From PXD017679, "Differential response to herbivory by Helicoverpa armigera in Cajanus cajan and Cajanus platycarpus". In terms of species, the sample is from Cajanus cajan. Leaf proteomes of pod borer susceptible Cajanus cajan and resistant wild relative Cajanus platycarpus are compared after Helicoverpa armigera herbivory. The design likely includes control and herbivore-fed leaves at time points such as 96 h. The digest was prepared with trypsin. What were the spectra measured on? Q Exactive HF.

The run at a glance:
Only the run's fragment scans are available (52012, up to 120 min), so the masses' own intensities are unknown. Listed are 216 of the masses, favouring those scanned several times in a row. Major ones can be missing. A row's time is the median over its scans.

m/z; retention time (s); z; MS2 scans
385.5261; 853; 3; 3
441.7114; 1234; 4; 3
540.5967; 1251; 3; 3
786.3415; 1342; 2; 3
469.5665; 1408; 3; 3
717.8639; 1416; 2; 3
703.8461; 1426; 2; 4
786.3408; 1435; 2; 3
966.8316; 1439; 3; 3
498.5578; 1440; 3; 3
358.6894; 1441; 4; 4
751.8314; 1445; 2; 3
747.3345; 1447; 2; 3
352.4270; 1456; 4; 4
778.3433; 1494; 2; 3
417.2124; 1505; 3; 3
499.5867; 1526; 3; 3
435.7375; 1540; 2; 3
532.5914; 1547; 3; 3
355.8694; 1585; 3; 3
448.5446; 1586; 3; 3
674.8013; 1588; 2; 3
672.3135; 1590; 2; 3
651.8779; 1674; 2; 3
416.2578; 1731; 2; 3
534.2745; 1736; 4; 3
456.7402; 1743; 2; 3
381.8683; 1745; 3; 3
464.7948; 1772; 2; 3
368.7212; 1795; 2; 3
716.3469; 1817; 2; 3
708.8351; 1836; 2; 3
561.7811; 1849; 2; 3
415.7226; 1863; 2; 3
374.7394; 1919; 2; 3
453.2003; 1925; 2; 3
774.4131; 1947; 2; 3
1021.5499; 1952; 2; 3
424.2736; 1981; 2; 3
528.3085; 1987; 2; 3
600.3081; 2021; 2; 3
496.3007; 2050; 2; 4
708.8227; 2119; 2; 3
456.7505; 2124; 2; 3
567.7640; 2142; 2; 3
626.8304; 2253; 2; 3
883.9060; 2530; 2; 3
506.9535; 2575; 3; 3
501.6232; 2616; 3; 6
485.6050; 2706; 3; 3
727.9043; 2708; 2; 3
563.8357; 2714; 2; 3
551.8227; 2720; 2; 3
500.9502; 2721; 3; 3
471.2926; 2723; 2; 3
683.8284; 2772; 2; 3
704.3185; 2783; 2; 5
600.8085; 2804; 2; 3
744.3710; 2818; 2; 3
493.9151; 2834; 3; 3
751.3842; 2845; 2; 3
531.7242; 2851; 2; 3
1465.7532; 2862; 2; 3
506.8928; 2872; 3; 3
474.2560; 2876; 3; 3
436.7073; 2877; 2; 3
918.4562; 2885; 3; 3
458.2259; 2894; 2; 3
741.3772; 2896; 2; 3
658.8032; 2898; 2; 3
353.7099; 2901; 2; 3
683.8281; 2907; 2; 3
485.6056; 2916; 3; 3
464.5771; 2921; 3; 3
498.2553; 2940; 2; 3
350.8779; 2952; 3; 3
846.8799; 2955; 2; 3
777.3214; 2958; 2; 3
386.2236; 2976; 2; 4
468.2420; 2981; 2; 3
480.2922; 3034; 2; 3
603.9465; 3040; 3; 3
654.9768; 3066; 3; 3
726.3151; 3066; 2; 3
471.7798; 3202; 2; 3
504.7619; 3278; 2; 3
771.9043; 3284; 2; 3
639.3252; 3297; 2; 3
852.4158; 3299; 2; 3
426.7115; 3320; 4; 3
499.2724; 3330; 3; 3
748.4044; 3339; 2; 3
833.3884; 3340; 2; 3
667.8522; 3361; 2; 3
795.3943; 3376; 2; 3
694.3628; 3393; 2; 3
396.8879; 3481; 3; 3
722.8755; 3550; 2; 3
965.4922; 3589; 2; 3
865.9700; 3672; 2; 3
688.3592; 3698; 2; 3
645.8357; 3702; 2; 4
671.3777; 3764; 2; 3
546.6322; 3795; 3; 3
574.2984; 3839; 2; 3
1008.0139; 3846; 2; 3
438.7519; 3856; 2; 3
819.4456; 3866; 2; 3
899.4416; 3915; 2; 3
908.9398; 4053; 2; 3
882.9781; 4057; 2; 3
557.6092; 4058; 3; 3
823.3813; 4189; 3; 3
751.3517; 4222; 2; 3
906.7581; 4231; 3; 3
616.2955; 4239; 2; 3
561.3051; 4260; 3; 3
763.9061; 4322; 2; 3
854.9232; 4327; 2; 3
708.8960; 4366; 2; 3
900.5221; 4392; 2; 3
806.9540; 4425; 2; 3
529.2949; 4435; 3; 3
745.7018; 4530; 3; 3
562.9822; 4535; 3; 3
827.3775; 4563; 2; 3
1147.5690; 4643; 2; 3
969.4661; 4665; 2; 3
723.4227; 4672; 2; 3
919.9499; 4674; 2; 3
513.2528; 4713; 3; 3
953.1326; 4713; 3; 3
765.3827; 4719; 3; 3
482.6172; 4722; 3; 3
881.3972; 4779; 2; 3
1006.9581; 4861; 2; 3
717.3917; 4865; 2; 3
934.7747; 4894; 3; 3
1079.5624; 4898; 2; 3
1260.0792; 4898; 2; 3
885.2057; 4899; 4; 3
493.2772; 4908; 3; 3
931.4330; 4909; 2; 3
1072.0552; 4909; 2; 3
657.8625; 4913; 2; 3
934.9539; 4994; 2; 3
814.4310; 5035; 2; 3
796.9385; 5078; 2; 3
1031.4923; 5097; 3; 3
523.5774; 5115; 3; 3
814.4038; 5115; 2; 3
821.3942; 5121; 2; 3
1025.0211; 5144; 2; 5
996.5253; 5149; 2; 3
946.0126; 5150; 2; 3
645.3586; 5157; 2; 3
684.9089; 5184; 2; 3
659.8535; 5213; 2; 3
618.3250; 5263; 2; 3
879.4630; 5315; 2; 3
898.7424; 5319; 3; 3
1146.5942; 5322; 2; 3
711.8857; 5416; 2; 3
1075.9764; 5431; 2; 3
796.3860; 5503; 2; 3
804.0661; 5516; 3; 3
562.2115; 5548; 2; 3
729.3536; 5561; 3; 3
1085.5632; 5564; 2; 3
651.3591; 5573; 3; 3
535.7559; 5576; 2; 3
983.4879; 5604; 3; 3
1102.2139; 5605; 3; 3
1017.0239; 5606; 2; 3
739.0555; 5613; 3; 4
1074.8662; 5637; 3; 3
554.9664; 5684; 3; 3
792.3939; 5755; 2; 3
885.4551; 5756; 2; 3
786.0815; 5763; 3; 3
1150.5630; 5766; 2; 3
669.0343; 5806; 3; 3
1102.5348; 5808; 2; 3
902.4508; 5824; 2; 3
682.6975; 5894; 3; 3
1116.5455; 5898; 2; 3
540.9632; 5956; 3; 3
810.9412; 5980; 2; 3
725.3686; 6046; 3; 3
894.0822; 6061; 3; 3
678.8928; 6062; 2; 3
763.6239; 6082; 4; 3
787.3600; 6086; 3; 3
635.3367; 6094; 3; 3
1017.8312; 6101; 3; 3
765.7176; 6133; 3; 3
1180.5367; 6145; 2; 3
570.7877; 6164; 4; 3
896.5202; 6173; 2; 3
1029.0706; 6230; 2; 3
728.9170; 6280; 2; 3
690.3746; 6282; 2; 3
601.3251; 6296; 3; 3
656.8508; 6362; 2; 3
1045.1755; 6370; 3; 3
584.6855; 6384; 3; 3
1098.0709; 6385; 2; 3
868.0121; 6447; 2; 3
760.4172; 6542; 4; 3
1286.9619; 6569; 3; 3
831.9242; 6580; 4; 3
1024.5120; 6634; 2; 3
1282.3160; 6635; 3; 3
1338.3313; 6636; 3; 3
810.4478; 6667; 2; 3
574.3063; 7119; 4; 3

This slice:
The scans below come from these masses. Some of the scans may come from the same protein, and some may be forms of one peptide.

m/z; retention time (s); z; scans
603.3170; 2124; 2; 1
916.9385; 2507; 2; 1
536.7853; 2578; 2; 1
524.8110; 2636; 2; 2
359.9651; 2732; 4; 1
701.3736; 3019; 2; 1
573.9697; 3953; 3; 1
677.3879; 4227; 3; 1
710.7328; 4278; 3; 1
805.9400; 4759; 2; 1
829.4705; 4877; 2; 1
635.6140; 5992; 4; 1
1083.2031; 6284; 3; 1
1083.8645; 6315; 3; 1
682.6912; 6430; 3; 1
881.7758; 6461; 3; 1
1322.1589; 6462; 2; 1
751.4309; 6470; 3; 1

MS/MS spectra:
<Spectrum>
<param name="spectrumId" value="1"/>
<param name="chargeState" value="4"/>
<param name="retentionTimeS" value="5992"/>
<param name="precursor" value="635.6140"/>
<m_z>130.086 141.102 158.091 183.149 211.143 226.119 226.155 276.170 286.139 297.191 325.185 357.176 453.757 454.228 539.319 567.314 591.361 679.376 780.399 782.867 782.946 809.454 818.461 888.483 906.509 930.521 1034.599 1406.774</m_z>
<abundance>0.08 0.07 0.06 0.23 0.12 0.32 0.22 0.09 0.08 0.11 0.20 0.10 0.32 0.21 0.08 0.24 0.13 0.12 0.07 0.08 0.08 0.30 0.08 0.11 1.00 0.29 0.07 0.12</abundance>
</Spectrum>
Fragment matches: [(809.454, "y(7)"), (906.509, "y(8) +P"), (453.757, "y(8)++"), (1034.599, "y(9) +K"), (1406.774, "y(12) +PQF"), (930.521, "y(16)++"), (211.143, "b(2) +LP"), (567.314, "b(6)"), (130.086, "y(1)-NH3"), (183.149, "a(2)"), (539.319, "a(6)"), (226.119, "int PQ"), (226.155, "int PK"), (276.170, "int FK"), (286.139, "int GVE"), (325.185, "int PAGV"), (357.176, "int AGVE"), (454.228, "int VEPQ"), (679.376, "int PKVEPQ")]
Rank 1: LPAGVEIPKVEPQFKPPFLGFTK (prob. 0.90)

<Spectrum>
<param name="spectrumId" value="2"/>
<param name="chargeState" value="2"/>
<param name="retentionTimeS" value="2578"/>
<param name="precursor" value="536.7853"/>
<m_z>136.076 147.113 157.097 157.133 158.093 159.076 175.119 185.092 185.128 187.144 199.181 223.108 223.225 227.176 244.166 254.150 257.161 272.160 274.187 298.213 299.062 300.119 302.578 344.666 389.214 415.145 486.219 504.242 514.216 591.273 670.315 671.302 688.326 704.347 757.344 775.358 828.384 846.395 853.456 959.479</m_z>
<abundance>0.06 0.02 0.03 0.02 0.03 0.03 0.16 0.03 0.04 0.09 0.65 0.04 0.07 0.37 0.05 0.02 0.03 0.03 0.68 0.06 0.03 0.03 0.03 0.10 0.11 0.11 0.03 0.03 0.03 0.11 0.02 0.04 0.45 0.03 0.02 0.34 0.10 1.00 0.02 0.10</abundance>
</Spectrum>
Fragment matches: [(175.119, "y(1) +R"), (274.187, "y(2) +V"), (389.214, "y(3) +D"), (504.242, "y(4) +D"), (591.273, "y(5) +S"), (688.326, "y(6) +P"), (344.666, "y(6)++"), (775.358, "y(7) +S"), (846.395, "y(8) +A"), (959.479, "y(9) +L"), (227.176, "b(2) +LL"), (298.213, "b(3) +A"), (158.093, "y(1)-NH3"), (257.161, "y(2)-NH3"), (670.315, "y(6)-H2O"), (671.302, "y(6)-NH3"), (757.344, "y(7)-H2O"), (828.384, "y(8)-H2O"), (199.181, "a(2)"), (157.097, "int SP-CO"), (157.133, "int LA-CO"), (159.076, "int AS"), (185.092, "int SP"), (185.128, "int LA"), (254.150, "int LAS-H2O"), (272.160, "int LAS"), (300.119, "int PSD"), (415.145, "int PSDD"), (514.216, "int PSDDV")]
Rank 1: LLASPSDDVR (prob. 0.99)

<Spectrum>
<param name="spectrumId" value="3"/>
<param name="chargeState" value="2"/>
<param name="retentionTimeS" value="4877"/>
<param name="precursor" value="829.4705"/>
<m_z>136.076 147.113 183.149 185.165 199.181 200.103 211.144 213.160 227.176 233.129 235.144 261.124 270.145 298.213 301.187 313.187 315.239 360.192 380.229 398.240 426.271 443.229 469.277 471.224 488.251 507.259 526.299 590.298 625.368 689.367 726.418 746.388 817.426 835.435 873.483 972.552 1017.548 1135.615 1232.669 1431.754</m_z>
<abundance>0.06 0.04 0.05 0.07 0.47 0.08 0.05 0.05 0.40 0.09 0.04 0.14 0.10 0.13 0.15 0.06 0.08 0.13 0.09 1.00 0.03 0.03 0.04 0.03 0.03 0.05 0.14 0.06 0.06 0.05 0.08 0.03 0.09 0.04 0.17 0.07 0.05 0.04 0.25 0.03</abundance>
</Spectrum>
Fragment matches: [(147.113, "y(1) +K"), (301.187, "y(3) +PG"), (398.240, "y(4) +P"), (469.277, "y(5) +A"), (526.299, "y(6) +G"), (625.368, "y(7) +V"), (726.418, "y(8) +T"), (873.483, "y(9) +F"), (972.552, "y(10) +V"), (1135.615, "y(11) +Y"), (1232.669, "y(12) +P"), (1431.754, "y(14) +AQ"), (227.176, "b(2) +II"), (298.213, "b(3) +A"), (426.271, "b(4) +Q"), (380.229, "y(4)-H2O"), (199.181, "a(2)"), (200.103, "int AQ"), (233.129, "int PY-CO"), (261.124, "int PY"), (313.187, "int IAQ"), (360.192, "int PYV"), (488.251, "int QPYV"), (507.259, "int PYVF"), (136.076, "imm(Y)")]
Rank 1: IIAQPYVFTVGAPPGK (prob. 0.99)

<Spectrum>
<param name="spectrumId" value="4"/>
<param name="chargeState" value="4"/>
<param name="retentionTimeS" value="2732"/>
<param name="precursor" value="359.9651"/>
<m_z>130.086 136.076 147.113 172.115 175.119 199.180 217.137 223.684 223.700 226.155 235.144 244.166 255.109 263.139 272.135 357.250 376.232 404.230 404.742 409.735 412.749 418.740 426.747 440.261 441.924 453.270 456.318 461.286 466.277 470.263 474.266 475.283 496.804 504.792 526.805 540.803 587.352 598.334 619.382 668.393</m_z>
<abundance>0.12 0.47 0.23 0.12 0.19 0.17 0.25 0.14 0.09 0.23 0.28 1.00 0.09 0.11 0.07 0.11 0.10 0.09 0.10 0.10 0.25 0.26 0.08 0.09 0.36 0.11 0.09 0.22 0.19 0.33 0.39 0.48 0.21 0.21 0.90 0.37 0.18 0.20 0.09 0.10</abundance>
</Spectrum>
Fragment matches: none
Rank 1: unidentified

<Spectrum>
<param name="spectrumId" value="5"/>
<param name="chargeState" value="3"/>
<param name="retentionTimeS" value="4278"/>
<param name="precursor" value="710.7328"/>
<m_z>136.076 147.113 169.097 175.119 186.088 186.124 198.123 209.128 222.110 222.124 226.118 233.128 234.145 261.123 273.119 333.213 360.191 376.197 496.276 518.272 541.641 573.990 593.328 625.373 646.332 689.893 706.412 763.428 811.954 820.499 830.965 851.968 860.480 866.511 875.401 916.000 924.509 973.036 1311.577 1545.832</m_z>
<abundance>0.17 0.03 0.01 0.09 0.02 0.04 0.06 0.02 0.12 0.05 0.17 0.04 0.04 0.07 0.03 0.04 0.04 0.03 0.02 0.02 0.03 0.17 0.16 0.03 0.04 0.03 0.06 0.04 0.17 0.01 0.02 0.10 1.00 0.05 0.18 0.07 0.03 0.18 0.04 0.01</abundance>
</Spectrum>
Fragment matches: [(175.119, "y(1) +R"), (209.128, "y(3)++ +LE"), (866.511, "y(8)"), (625.373, "y(11)++ +QVR"), (689.893, "y(12)++ +E"), (763.428, "y(13)++ +F"), (811.954, "y(14)++ +P"), (860.480, "y(15)++ +P"), (924.509, "y(16)++ +Q"), (973.036, "y(17)++ +P"), (186.124, "b(2) +GK"), (851.968, "y(15)-NH3++"), (916.000, "y(16)-NH3++"), (169.097, "b(2)-NH3"), (198.123, "int PQ-CO"), (226.118, "int PQ")]
Rank 1: GKPQPPFEQVRPALPALER (prob. 0.99)

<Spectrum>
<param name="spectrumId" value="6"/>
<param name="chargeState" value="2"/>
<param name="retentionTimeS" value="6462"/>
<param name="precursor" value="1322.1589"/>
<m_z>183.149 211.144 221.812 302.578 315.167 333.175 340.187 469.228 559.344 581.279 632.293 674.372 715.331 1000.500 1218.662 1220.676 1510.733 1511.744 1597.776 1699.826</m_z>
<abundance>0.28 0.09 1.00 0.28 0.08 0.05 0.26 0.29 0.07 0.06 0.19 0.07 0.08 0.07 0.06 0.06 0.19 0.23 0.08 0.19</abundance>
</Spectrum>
Fragment matches: [(333.175, "y(3) +EGK"), (559.344, "y(5) +LI"), (674.372, "y(6) +D"), (1000.500, "y(8) +YY"), (1510.733, "y(13)"), (1597.776, "y(14) +S"), (315.167, "y(3)-H2O"), (1511.744, "y(13) 13C")]
Rank 1: TIPIEEYVTSPDGLQYYDLIEGK (prob. 0.90)

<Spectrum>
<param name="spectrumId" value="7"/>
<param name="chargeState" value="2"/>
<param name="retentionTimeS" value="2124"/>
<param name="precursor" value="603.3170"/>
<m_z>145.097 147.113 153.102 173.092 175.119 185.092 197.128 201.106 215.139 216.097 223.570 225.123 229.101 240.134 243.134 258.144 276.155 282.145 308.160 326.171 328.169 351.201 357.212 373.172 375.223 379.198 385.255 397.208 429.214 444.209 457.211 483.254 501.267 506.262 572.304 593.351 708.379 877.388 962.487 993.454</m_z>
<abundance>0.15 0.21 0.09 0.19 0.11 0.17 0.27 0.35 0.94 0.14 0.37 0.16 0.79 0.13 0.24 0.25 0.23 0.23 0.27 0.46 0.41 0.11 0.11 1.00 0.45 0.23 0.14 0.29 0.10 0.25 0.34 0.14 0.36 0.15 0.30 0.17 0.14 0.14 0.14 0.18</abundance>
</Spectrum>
Fragment matches: none
Rank 1: none found

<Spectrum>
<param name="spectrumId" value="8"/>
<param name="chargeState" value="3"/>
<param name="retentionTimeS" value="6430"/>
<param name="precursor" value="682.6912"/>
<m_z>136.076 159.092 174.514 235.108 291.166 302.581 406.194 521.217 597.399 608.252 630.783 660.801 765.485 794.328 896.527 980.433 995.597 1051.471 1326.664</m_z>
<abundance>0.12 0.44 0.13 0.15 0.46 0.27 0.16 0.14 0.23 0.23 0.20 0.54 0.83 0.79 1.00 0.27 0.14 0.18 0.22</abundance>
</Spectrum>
Fragment matches: [(291.166, "y(3) +GSK"), (406.194, "y(4) +D"), (521.217, "y(5) +D"), (608.252, "y(6) +S"), (794.328, "y(7) +W"), (980.433, "y(9) +SV"), (1051.471, "y(10) +A"), (597.399, "b(5)"), (765.485, "b(7) +PA"), (896.527, "b(8) +M"), (995.597, "b(9) +V"), (159.092, "imm(W)")]
Rank 1: KLELLPAMVASVWSDDGSK (prob. 0.99)

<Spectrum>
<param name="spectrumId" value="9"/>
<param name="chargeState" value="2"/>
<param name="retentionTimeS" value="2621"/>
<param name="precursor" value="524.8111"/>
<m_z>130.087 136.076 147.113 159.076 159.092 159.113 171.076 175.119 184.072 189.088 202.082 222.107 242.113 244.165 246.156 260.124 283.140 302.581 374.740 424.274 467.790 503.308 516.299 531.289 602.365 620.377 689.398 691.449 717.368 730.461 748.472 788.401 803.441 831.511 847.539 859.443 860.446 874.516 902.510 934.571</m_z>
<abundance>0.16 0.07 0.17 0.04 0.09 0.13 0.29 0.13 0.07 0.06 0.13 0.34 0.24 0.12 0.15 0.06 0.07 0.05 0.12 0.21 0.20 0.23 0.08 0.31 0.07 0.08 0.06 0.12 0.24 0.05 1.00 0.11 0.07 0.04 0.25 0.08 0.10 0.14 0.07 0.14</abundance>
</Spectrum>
Fragment matches: none
Rank 1: no confident match

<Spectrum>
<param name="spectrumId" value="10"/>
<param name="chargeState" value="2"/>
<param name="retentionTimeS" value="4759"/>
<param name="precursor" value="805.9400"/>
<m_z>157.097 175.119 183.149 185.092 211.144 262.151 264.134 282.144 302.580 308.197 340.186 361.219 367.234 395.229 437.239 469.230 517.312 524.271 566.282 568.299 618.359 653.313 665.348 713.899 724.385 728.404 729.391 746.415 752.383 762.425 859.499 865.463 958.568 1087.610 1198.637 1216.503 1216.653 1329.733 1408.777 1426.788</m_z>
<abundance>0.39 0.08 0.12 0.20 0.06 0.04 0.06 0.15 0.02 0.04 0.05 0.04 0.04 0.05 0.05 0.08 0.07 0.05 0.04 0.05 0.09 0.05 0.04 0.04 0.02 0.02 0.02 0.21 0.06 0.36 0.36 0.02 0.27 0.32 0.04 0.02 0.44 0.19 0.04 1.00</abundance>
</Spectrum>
Fragment matches: [(175.119, "y(1) +R"), (262.151, "y(2) +S"), (361.219, "y(3) +V"), (517.312, "y(5) +GV"), (618.359, "y(6) +T"), (746.415, "y(7) +Q"), (859.499, "y(8) +I"), (958.568, "y(9) +V"), (1087.610, "y(10) +E"), (1216.653, "y(11) +E"), (1329.733, "y(12) +I"), (1426.788, "y(13) +P"), (713.899, "y(13)++"), (762.425, "y(14)++ +P"), (185.092, "b(2) +SP"), (282.144, "b(3) +P"), (395.229, "b(4) +I"), (524.271, "b(5) +E"), (653.313, "b(6) +E"), (752.383, "b(7) +V"), (865.463, "b(8) +I"), (728.404, "y(7)-H2O"), (729.391, "y(7)-NH3"), (1198.637, "y(11)-H2O"), (1408.777, "y(13)-H2O"), (264.134, "b(3)-H2O"), (157.097, "a(2)"), (367.234, "a(4)"), (724.385, "a(7)"), (183.149, "int PI-CO"), (211.144, "int PI"), (308.197, "int PPI"), (340.186, "int PIE"), (437.239, "int PPIE"), (469.230, "int PIEE"), (566.282, "int PPIEE"), (568.299, "int PIEEV"), (665.348, "int PPIEEV")]
Rank 1: SPPIEEVIQTGVVSR (prob. 0.99)

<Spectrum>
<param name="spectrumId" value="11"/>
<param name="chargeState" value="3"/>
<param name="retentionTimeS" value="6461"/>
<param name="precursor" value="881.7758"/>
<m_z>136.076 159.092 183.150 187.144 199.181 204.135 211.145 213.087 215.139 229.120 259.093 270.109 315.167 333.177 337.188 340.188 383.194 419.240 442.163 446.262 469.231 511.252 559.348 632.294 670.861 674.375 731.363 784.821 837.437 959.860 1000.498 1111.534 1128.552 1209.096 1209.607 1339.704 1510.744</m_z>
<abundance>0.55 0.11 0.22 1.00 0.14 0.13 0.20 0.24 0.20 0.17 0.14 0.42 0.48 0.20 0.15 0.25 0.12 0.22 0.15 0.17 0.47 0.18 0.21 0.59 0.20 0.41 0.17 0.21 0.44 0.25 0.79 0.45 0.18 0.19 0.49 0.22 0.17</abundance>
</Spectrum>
The same neutral mass as scan 6, at another charge and at about the same time. Shared peaks include that scan's y(3), y(5), y(6), y(8) and y(13).
Fragment matches: [(204.135, "y(2) +GK"), (333.177, "y(3) +E"), (446.262, "y(4) +I"), (559.348, "y(5) +L"), (674.375, "y(6) +D"), (837.437, "y(7) +Y"), (1000.498, "y(8) +Y"), (1128.552, "y(9) +Q"), (1510.744, "y(13)"), (215.139, "b(2) +TI"), (315.167, "y(3)-H2O"), (1111.534, "y(9)-NH3"), (187.144, "a(2)"), (183.150, "int IP-CO"), (211.145, "int IP"), (213.087, "int PD"), (229.120, "int DL"), (259.093, "int EE"), (270.109, "int PDG"), (340.188, "int PIE"), (383.194, "int PDGL"), (442.163, "int YYD"), (469.231, "int PIEE"), (511.252, "int PDGLQ"), (632.294, "int PIEEY"), (731.363, "int PIEEYV"), (136.076, "imm(Y)")]
Rank 1: TIPIEEYVTSPDGLQYYDLIEGK (prob. 0.90)

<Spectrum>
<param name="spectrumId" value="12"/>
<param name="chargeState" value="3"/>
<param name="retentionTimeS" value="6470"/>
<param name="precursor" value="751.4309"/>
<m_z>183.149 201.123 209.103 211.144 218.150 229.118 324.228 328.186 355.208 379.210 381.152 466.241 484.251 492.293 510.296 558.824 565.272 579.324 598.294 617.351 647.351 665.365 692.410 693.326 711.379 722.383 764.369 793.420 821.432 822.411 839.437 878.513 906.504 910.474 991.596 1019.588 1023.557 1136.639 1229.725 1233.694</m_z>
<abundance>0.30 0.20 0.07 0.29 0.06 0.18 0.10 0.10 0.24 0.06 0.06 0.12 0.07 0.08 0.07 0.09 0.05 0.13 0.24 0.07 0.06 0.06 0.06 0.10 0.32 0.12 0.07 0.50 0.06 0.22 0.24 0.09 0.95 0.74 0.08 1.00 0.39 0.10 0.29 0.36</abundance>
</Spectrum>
Fragment matches: [(218.150, "y(2) +AK"), (355.208, "y(3) +H"), (484.251, "y(4) +E"), (598.294, "y(5) +N"), (711.379, "y(6) +L"), (839.437, "y(7) +Q"), (910.474, "y(8) +A"), (1023.557, "y(9) +L"), (1136.639, "y(10) +L"), (1233.694, "y(11) +P"), (617.351, "y(11)++"), (229.118, "b(2) +DL"), (328.186, "b(3) +V"), (665.365, "b(6) +LSH"), (722.383, "b(7) +G"), (793.420, "b(8) +A"), (906.504, "b(9) +L"), (1019.588, "b(10) +L"), (510.296, "b(10)++"), (558.824, "b(11)++ +P"), (1229.725, "b(12) +L"), (466.241, "y(4)-H2O"), (821.432, "y(7)-H2O"), (822.411, "y(7)-NH3"), (647.351, "b(6)-H2O"), (201.123, "a(2)"), (878.513, "a(9)"), (991.596, "a(10)"), (183.149, "int LP-CO"), (209.103, "int HA"), (211.144, "int LP"), (324.228, "int LLP"), (379.210, "int HGAL"), (381.152, "int NEH")]
Rank 1: DLVLSHGALLPLLAQLNEHAK (prob. 0.99)

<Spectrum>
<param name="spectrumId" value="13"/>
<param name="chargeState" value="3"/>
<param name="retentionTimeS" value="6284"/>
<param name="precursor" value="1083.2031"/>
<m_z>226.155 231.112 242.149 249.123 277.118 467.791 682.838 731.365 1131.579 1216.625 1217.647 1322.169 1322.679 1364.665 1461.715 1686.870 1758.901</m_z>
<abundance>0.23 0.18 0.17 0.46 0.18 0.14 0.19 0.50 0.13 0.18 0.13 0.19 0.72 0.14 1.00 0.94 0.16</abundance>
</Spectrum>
Fragment matches: [(1364.665, "y(12)"), (682.838, "y(12)++"), (1461.715, "y(13) +P"), (731.365, "y(13)++"), (1686.870, "y(15) +PK"), (1131.579, "y(21)++"), (1216.625, "y(23)++ +GL"), (1322.169, "y(25)++ +PN"), (277.118, "b(2) +EF"), (249.123, "a(2)"), (226.155, "int PK")]
Rank 1: EFVDNPNGLFSAQAAPKPPPAMYTIVEGMR (prob. 0.60)

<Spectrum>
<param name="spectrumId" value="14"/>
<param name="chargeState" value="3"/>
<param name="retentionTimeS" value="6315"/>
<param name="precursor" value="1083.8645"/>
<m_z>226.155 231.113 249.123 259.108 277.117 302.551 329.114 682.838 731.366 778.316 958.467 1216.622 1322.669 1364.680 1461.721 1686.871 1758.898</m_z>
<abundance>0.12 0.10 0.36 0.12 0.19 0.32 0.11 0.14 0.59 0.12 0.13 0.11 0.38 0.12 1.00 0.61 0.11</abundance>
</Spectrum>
Fragment matches: [(1364.680, "y(12)"), (682.838, "y(12)++"), (1461.721, "y(13) +P"), (731.366, "y(13)++"), (1686.871, "y(15) +PK"), (1216.622, "y(23)++"), (1322.669, "y(25)++ +PN(deam)"), (958.467, "y(27)+++ +DN"), (277.117, "b(2) +EF"), (259.108, "b(2)-H2O"), (249.123, "a(2)"), (226.155, "int PK")]
Rank 1: EFVDNPN(deam)GLFSAQAAPKPPPAMYTIVEGMR as its M+1 isotope (prob. 0.60)

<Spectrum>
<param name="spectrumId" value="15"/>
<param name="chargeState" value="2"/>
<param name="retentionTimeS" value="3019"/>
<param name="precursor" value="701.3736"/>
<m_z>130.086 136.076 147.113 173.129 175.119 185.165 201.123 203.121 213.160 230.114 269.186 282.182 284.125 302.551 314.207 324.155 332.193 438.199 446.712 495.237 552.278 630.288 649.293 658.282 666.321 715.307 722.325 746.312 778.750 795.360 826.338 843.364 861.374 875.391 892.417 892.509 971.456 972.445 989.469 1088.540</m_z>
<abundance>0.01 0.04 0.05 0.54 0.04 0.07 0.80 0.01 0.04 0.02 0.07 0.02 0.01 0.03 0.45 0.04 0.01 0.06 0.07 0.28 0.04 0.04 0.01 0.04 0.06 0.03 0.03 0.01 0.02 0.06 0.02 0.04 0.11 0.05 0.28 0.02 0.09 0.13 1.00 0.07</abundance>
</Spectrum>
Fragment matches: [(147.113, "y(1) +K"), (332.193, "y(3) +GQ"), (552.278, "y(5) +GY"), (666.321, "y(6) +N"), (795.360, "y(7) +E"), (892.417, "y(8) +P"), (446.712, "y(8)++"), (989.469, "y(9) +P"), (495.237, "y(9)++"), (1088.540, "y(10) +V"), (201.123, "b(2) +TV"), (314.207, "b(3) +I"), (130.086, "y(1)-NH3"), (649.293, "y(6)-NH3"), (875.391, "y(8)-NH3"), (438.199, "y(8)-NH3++"), (971.456, "y(9)-H2O"), (972.445, "y(9)-NH3"), (173.129, "a(2)"), (185.165, "int VI-CO"), (213.160, "int VI"), (324.155, "int PPE"), (658.282, "int PPENGY"), (136.076, "imm(Y)")]
Rank 1: TVIVPPENGYGQK (prob. 0.99)

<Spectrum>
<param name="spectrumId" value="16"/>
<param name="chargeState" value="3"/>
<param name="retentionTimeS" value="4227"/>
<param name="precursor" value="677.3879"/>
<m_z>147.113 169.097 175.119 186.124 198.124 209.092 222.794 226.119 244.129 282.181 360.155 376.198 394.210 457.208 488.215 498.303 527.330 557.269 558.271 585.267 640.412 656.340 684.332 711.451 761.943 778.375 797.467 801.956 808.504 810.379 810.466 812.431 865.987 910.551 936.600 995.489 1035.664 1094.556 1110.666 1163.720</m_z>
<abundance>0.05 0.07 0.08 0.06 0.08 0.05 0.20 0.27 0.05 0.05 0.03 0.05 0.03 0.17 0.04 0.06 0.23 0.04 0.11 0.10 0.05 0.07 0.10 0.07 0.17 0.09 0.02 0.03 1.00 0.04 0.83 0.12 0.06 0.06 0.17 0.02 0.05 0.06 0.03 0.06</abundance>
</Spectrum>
Fragment matches: [(175.119, "y(1) +R"), (527.330, "y(5)"), (640.412, "y(6) +L"), (711.451, "y(7) +A"), (808.504, "y(8) +P"), (936.600, "y(9) +K"), (1035.664, "y(10) +V"), (1163.720, "y(11) +Q"), (761.943, "y(14)++ +PFD"), (810.466, "y(15)++ +P"), (186.124, "b(2) +GK"), (995.489, "b(9)"), (1094.556, "b(10) +V"), (801.956, "y(15)-NH3++"), (865.987, "y(16)-NH3++"), (169.097, "b(2)-NH3"), (394.210, "b(4)-NH3"), (198.124, "int PQ-CO"), (226.119, "int PQ"), (282.181, "int PAL"), (360.155, "int PFD"), (457.208, "int PPFD"), (488.215, "int PFDQ"), (585.267, "int PPFDQ"), (684.332, "int PPFDQV")]
Rank 1: GKPQPPFDQVKPALPALAR (prob. 0.99)

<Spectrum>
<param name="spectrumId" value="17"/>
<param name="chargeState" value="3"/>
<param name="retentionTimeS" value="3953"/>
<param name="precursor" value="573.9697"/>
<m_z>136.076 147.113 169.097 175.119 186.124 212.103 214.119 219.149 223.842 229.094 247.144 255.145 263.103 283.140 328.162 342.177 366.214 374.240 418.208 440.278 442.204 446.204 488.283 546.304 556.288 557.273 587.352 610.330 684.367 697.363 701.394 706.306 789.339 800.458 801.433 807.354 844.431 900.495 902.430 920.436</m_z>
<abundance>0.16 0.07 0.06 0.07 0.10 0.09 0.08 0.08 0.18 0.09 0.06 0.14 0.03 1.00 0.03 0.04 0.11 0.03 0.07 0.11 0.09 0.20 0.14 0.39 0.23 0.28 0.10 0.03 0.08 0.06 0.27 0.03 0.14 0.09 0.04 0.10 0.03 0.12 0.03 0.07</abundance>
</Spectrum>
Fragment matches: [(147.113, "y(1) +K"), (374.240, "y(3) +NI"), (488.283, "y(4) +N"), (587.352, "y(5) +V"), (701.394, "y(6) +N"), (800.458, "y(7) +V"), (186.124, "b(2) +GK"), (706.306, "b(6)"), (807.354, "b(7) +T"), (920.436, "b(8) +L"), (684.367, "y(6)-NH3"), (169.097, "b(2)-NH3"), (789.339, "b(7)-H2O"), (902.430, "b(8)-H2O"), (328.162, "int NVN"), (342.177, "int NNI"), (442.204, "int NVNN")]
Rank 1: GKFDEETLVNVNNIK (prob. 0.99)

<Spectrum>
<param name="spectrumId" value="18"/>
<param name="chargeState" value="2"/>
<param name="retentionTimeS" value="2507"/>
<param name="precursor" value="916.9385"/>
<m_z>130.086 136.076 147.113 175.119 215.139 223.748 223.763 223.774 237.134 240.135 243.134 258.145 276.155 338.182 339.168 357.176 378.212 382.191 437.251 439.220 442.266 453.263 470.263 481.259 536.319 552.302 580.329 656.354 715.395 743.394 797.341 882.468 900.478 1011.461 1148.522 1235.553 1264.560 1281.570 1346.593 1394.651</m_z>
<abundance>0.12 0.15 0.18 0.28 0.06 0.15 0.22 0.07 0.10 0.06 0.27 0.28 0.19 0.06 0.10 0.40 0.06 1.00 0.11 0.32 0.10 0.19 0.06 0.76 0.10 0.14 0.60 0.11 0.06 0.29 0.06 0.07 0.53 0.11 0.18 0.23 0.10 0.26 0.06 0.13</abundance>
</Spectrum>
Fragment matches: [(147.113, "y(1) +K"), (276.155, "y(2) +E"), (439.220, "y(3) +Y"), (552.302, "y(4) +I"), (1011.461, "y(8)"), (1148.522, "y(9) +H"), (1235.553, "y(10) +S"), (243.134, "b(2) +IE"), (357.176, "b(3) +N"), (470.263, "b(4) +L"), (1281.570, "b(11)"), (1394.651, "b(12) +I"), (130.086, "y(1)-NH3"), (258.145, "y(2)-H2O"), (1346.593, "y(11)-NH3"), (339.168, "b(3)-H2O"), (215.139, "a(2)"), (442.266, "a(4)"), (136.076, "imm(Y)")]
Rank 1: IENLQSHDNTEIYEK (prob. 0.99)

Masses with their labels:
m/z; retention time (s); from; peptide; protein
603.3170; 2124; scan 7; not assigned; -
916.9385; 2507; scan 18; IENLQSHDNTEIYEK; Importin subunit alpha (A0A151U517)
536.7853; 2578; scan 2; LLASPSDDVR; Importin subunit alpha (A0A151U517)
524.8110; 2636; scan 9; not assigned; -
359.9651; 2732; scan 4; not assigned; -
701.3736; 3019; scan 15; TVIVPPENGYGQK; peptidylprolyl isomerase (A0A151TCU9)
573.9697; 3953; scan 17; GKFDEETLVNVNNIK; DUF1517 domain-containing protein (A0A151TXM9)
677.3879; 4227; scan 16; GKPQPPFDQVKPALPALAR; Importin subunit alpha (A0A151U517)
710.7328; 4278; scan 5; GKPQPPFEQVRPALPALER; a variant or close relative of Importin subunit alpha (A0A151U517)
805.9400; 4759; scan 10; SPPIEEVIQTGVVSR; Importin subunit alpha (A0A151U517)
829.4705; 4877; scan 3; IIAQPYVFTVGAPPGK; peptidylprolyl isomerase (A0A151TCU9)
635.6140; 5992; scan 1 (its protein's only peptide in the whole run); LPAGVEIPKVEPQFKPPFLGFTK; High-light-induced protein, chloroplastic (A0A151R4N5) (rests on one peptide)
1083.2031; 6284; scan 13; EFVDNPNGLFSAQAAPKPPPAMYTIVEGMR (uncertain); peptidylprolyl isomerase (A0A151TCU9), if the peptide is right
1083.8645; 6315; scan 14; EFVDNPN(deam)GLFSAQAAPKPPPAMYTIVEGMR as its M+1 isotope (uncertain); peptidylprolyl isomerase (A0A151TCU9), if the peptide is right
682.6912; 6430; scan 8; KLELLPAMVASVWSDDGSK; a variant or close relative of Importin subunit alpha (A0A151U517)
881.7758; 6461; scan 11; TIPIEEYVTSPDGLQYYDLIEGK; peptidylprolyl isomerase (A0A151TCU9)
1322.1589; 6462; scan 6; TIPIEEYVTSPDGLQYYDLIEGK; peptidylprolyl isomerase (A0A151TCU9)
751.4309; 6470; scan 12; DLVLSHGALLPLLAQLNEHAK; Importin subunit alpha (A0A151U517)

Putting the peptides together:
- Scans 2, 5, 8, 10, 12, 16 and 18: 7 peptides of Importin subunit alpha (KK1_007046, A0A151U517) or of its close relatives.
- Scans 3, 6, 11 and 15: 3 peptides of peptidylprolyl isomerase (KK1_019494, A0A151TCU9). These scans cover residues 73-95, 132-147 and 187-199 of its 222 residues. Scans 13 and 14 may belong here too.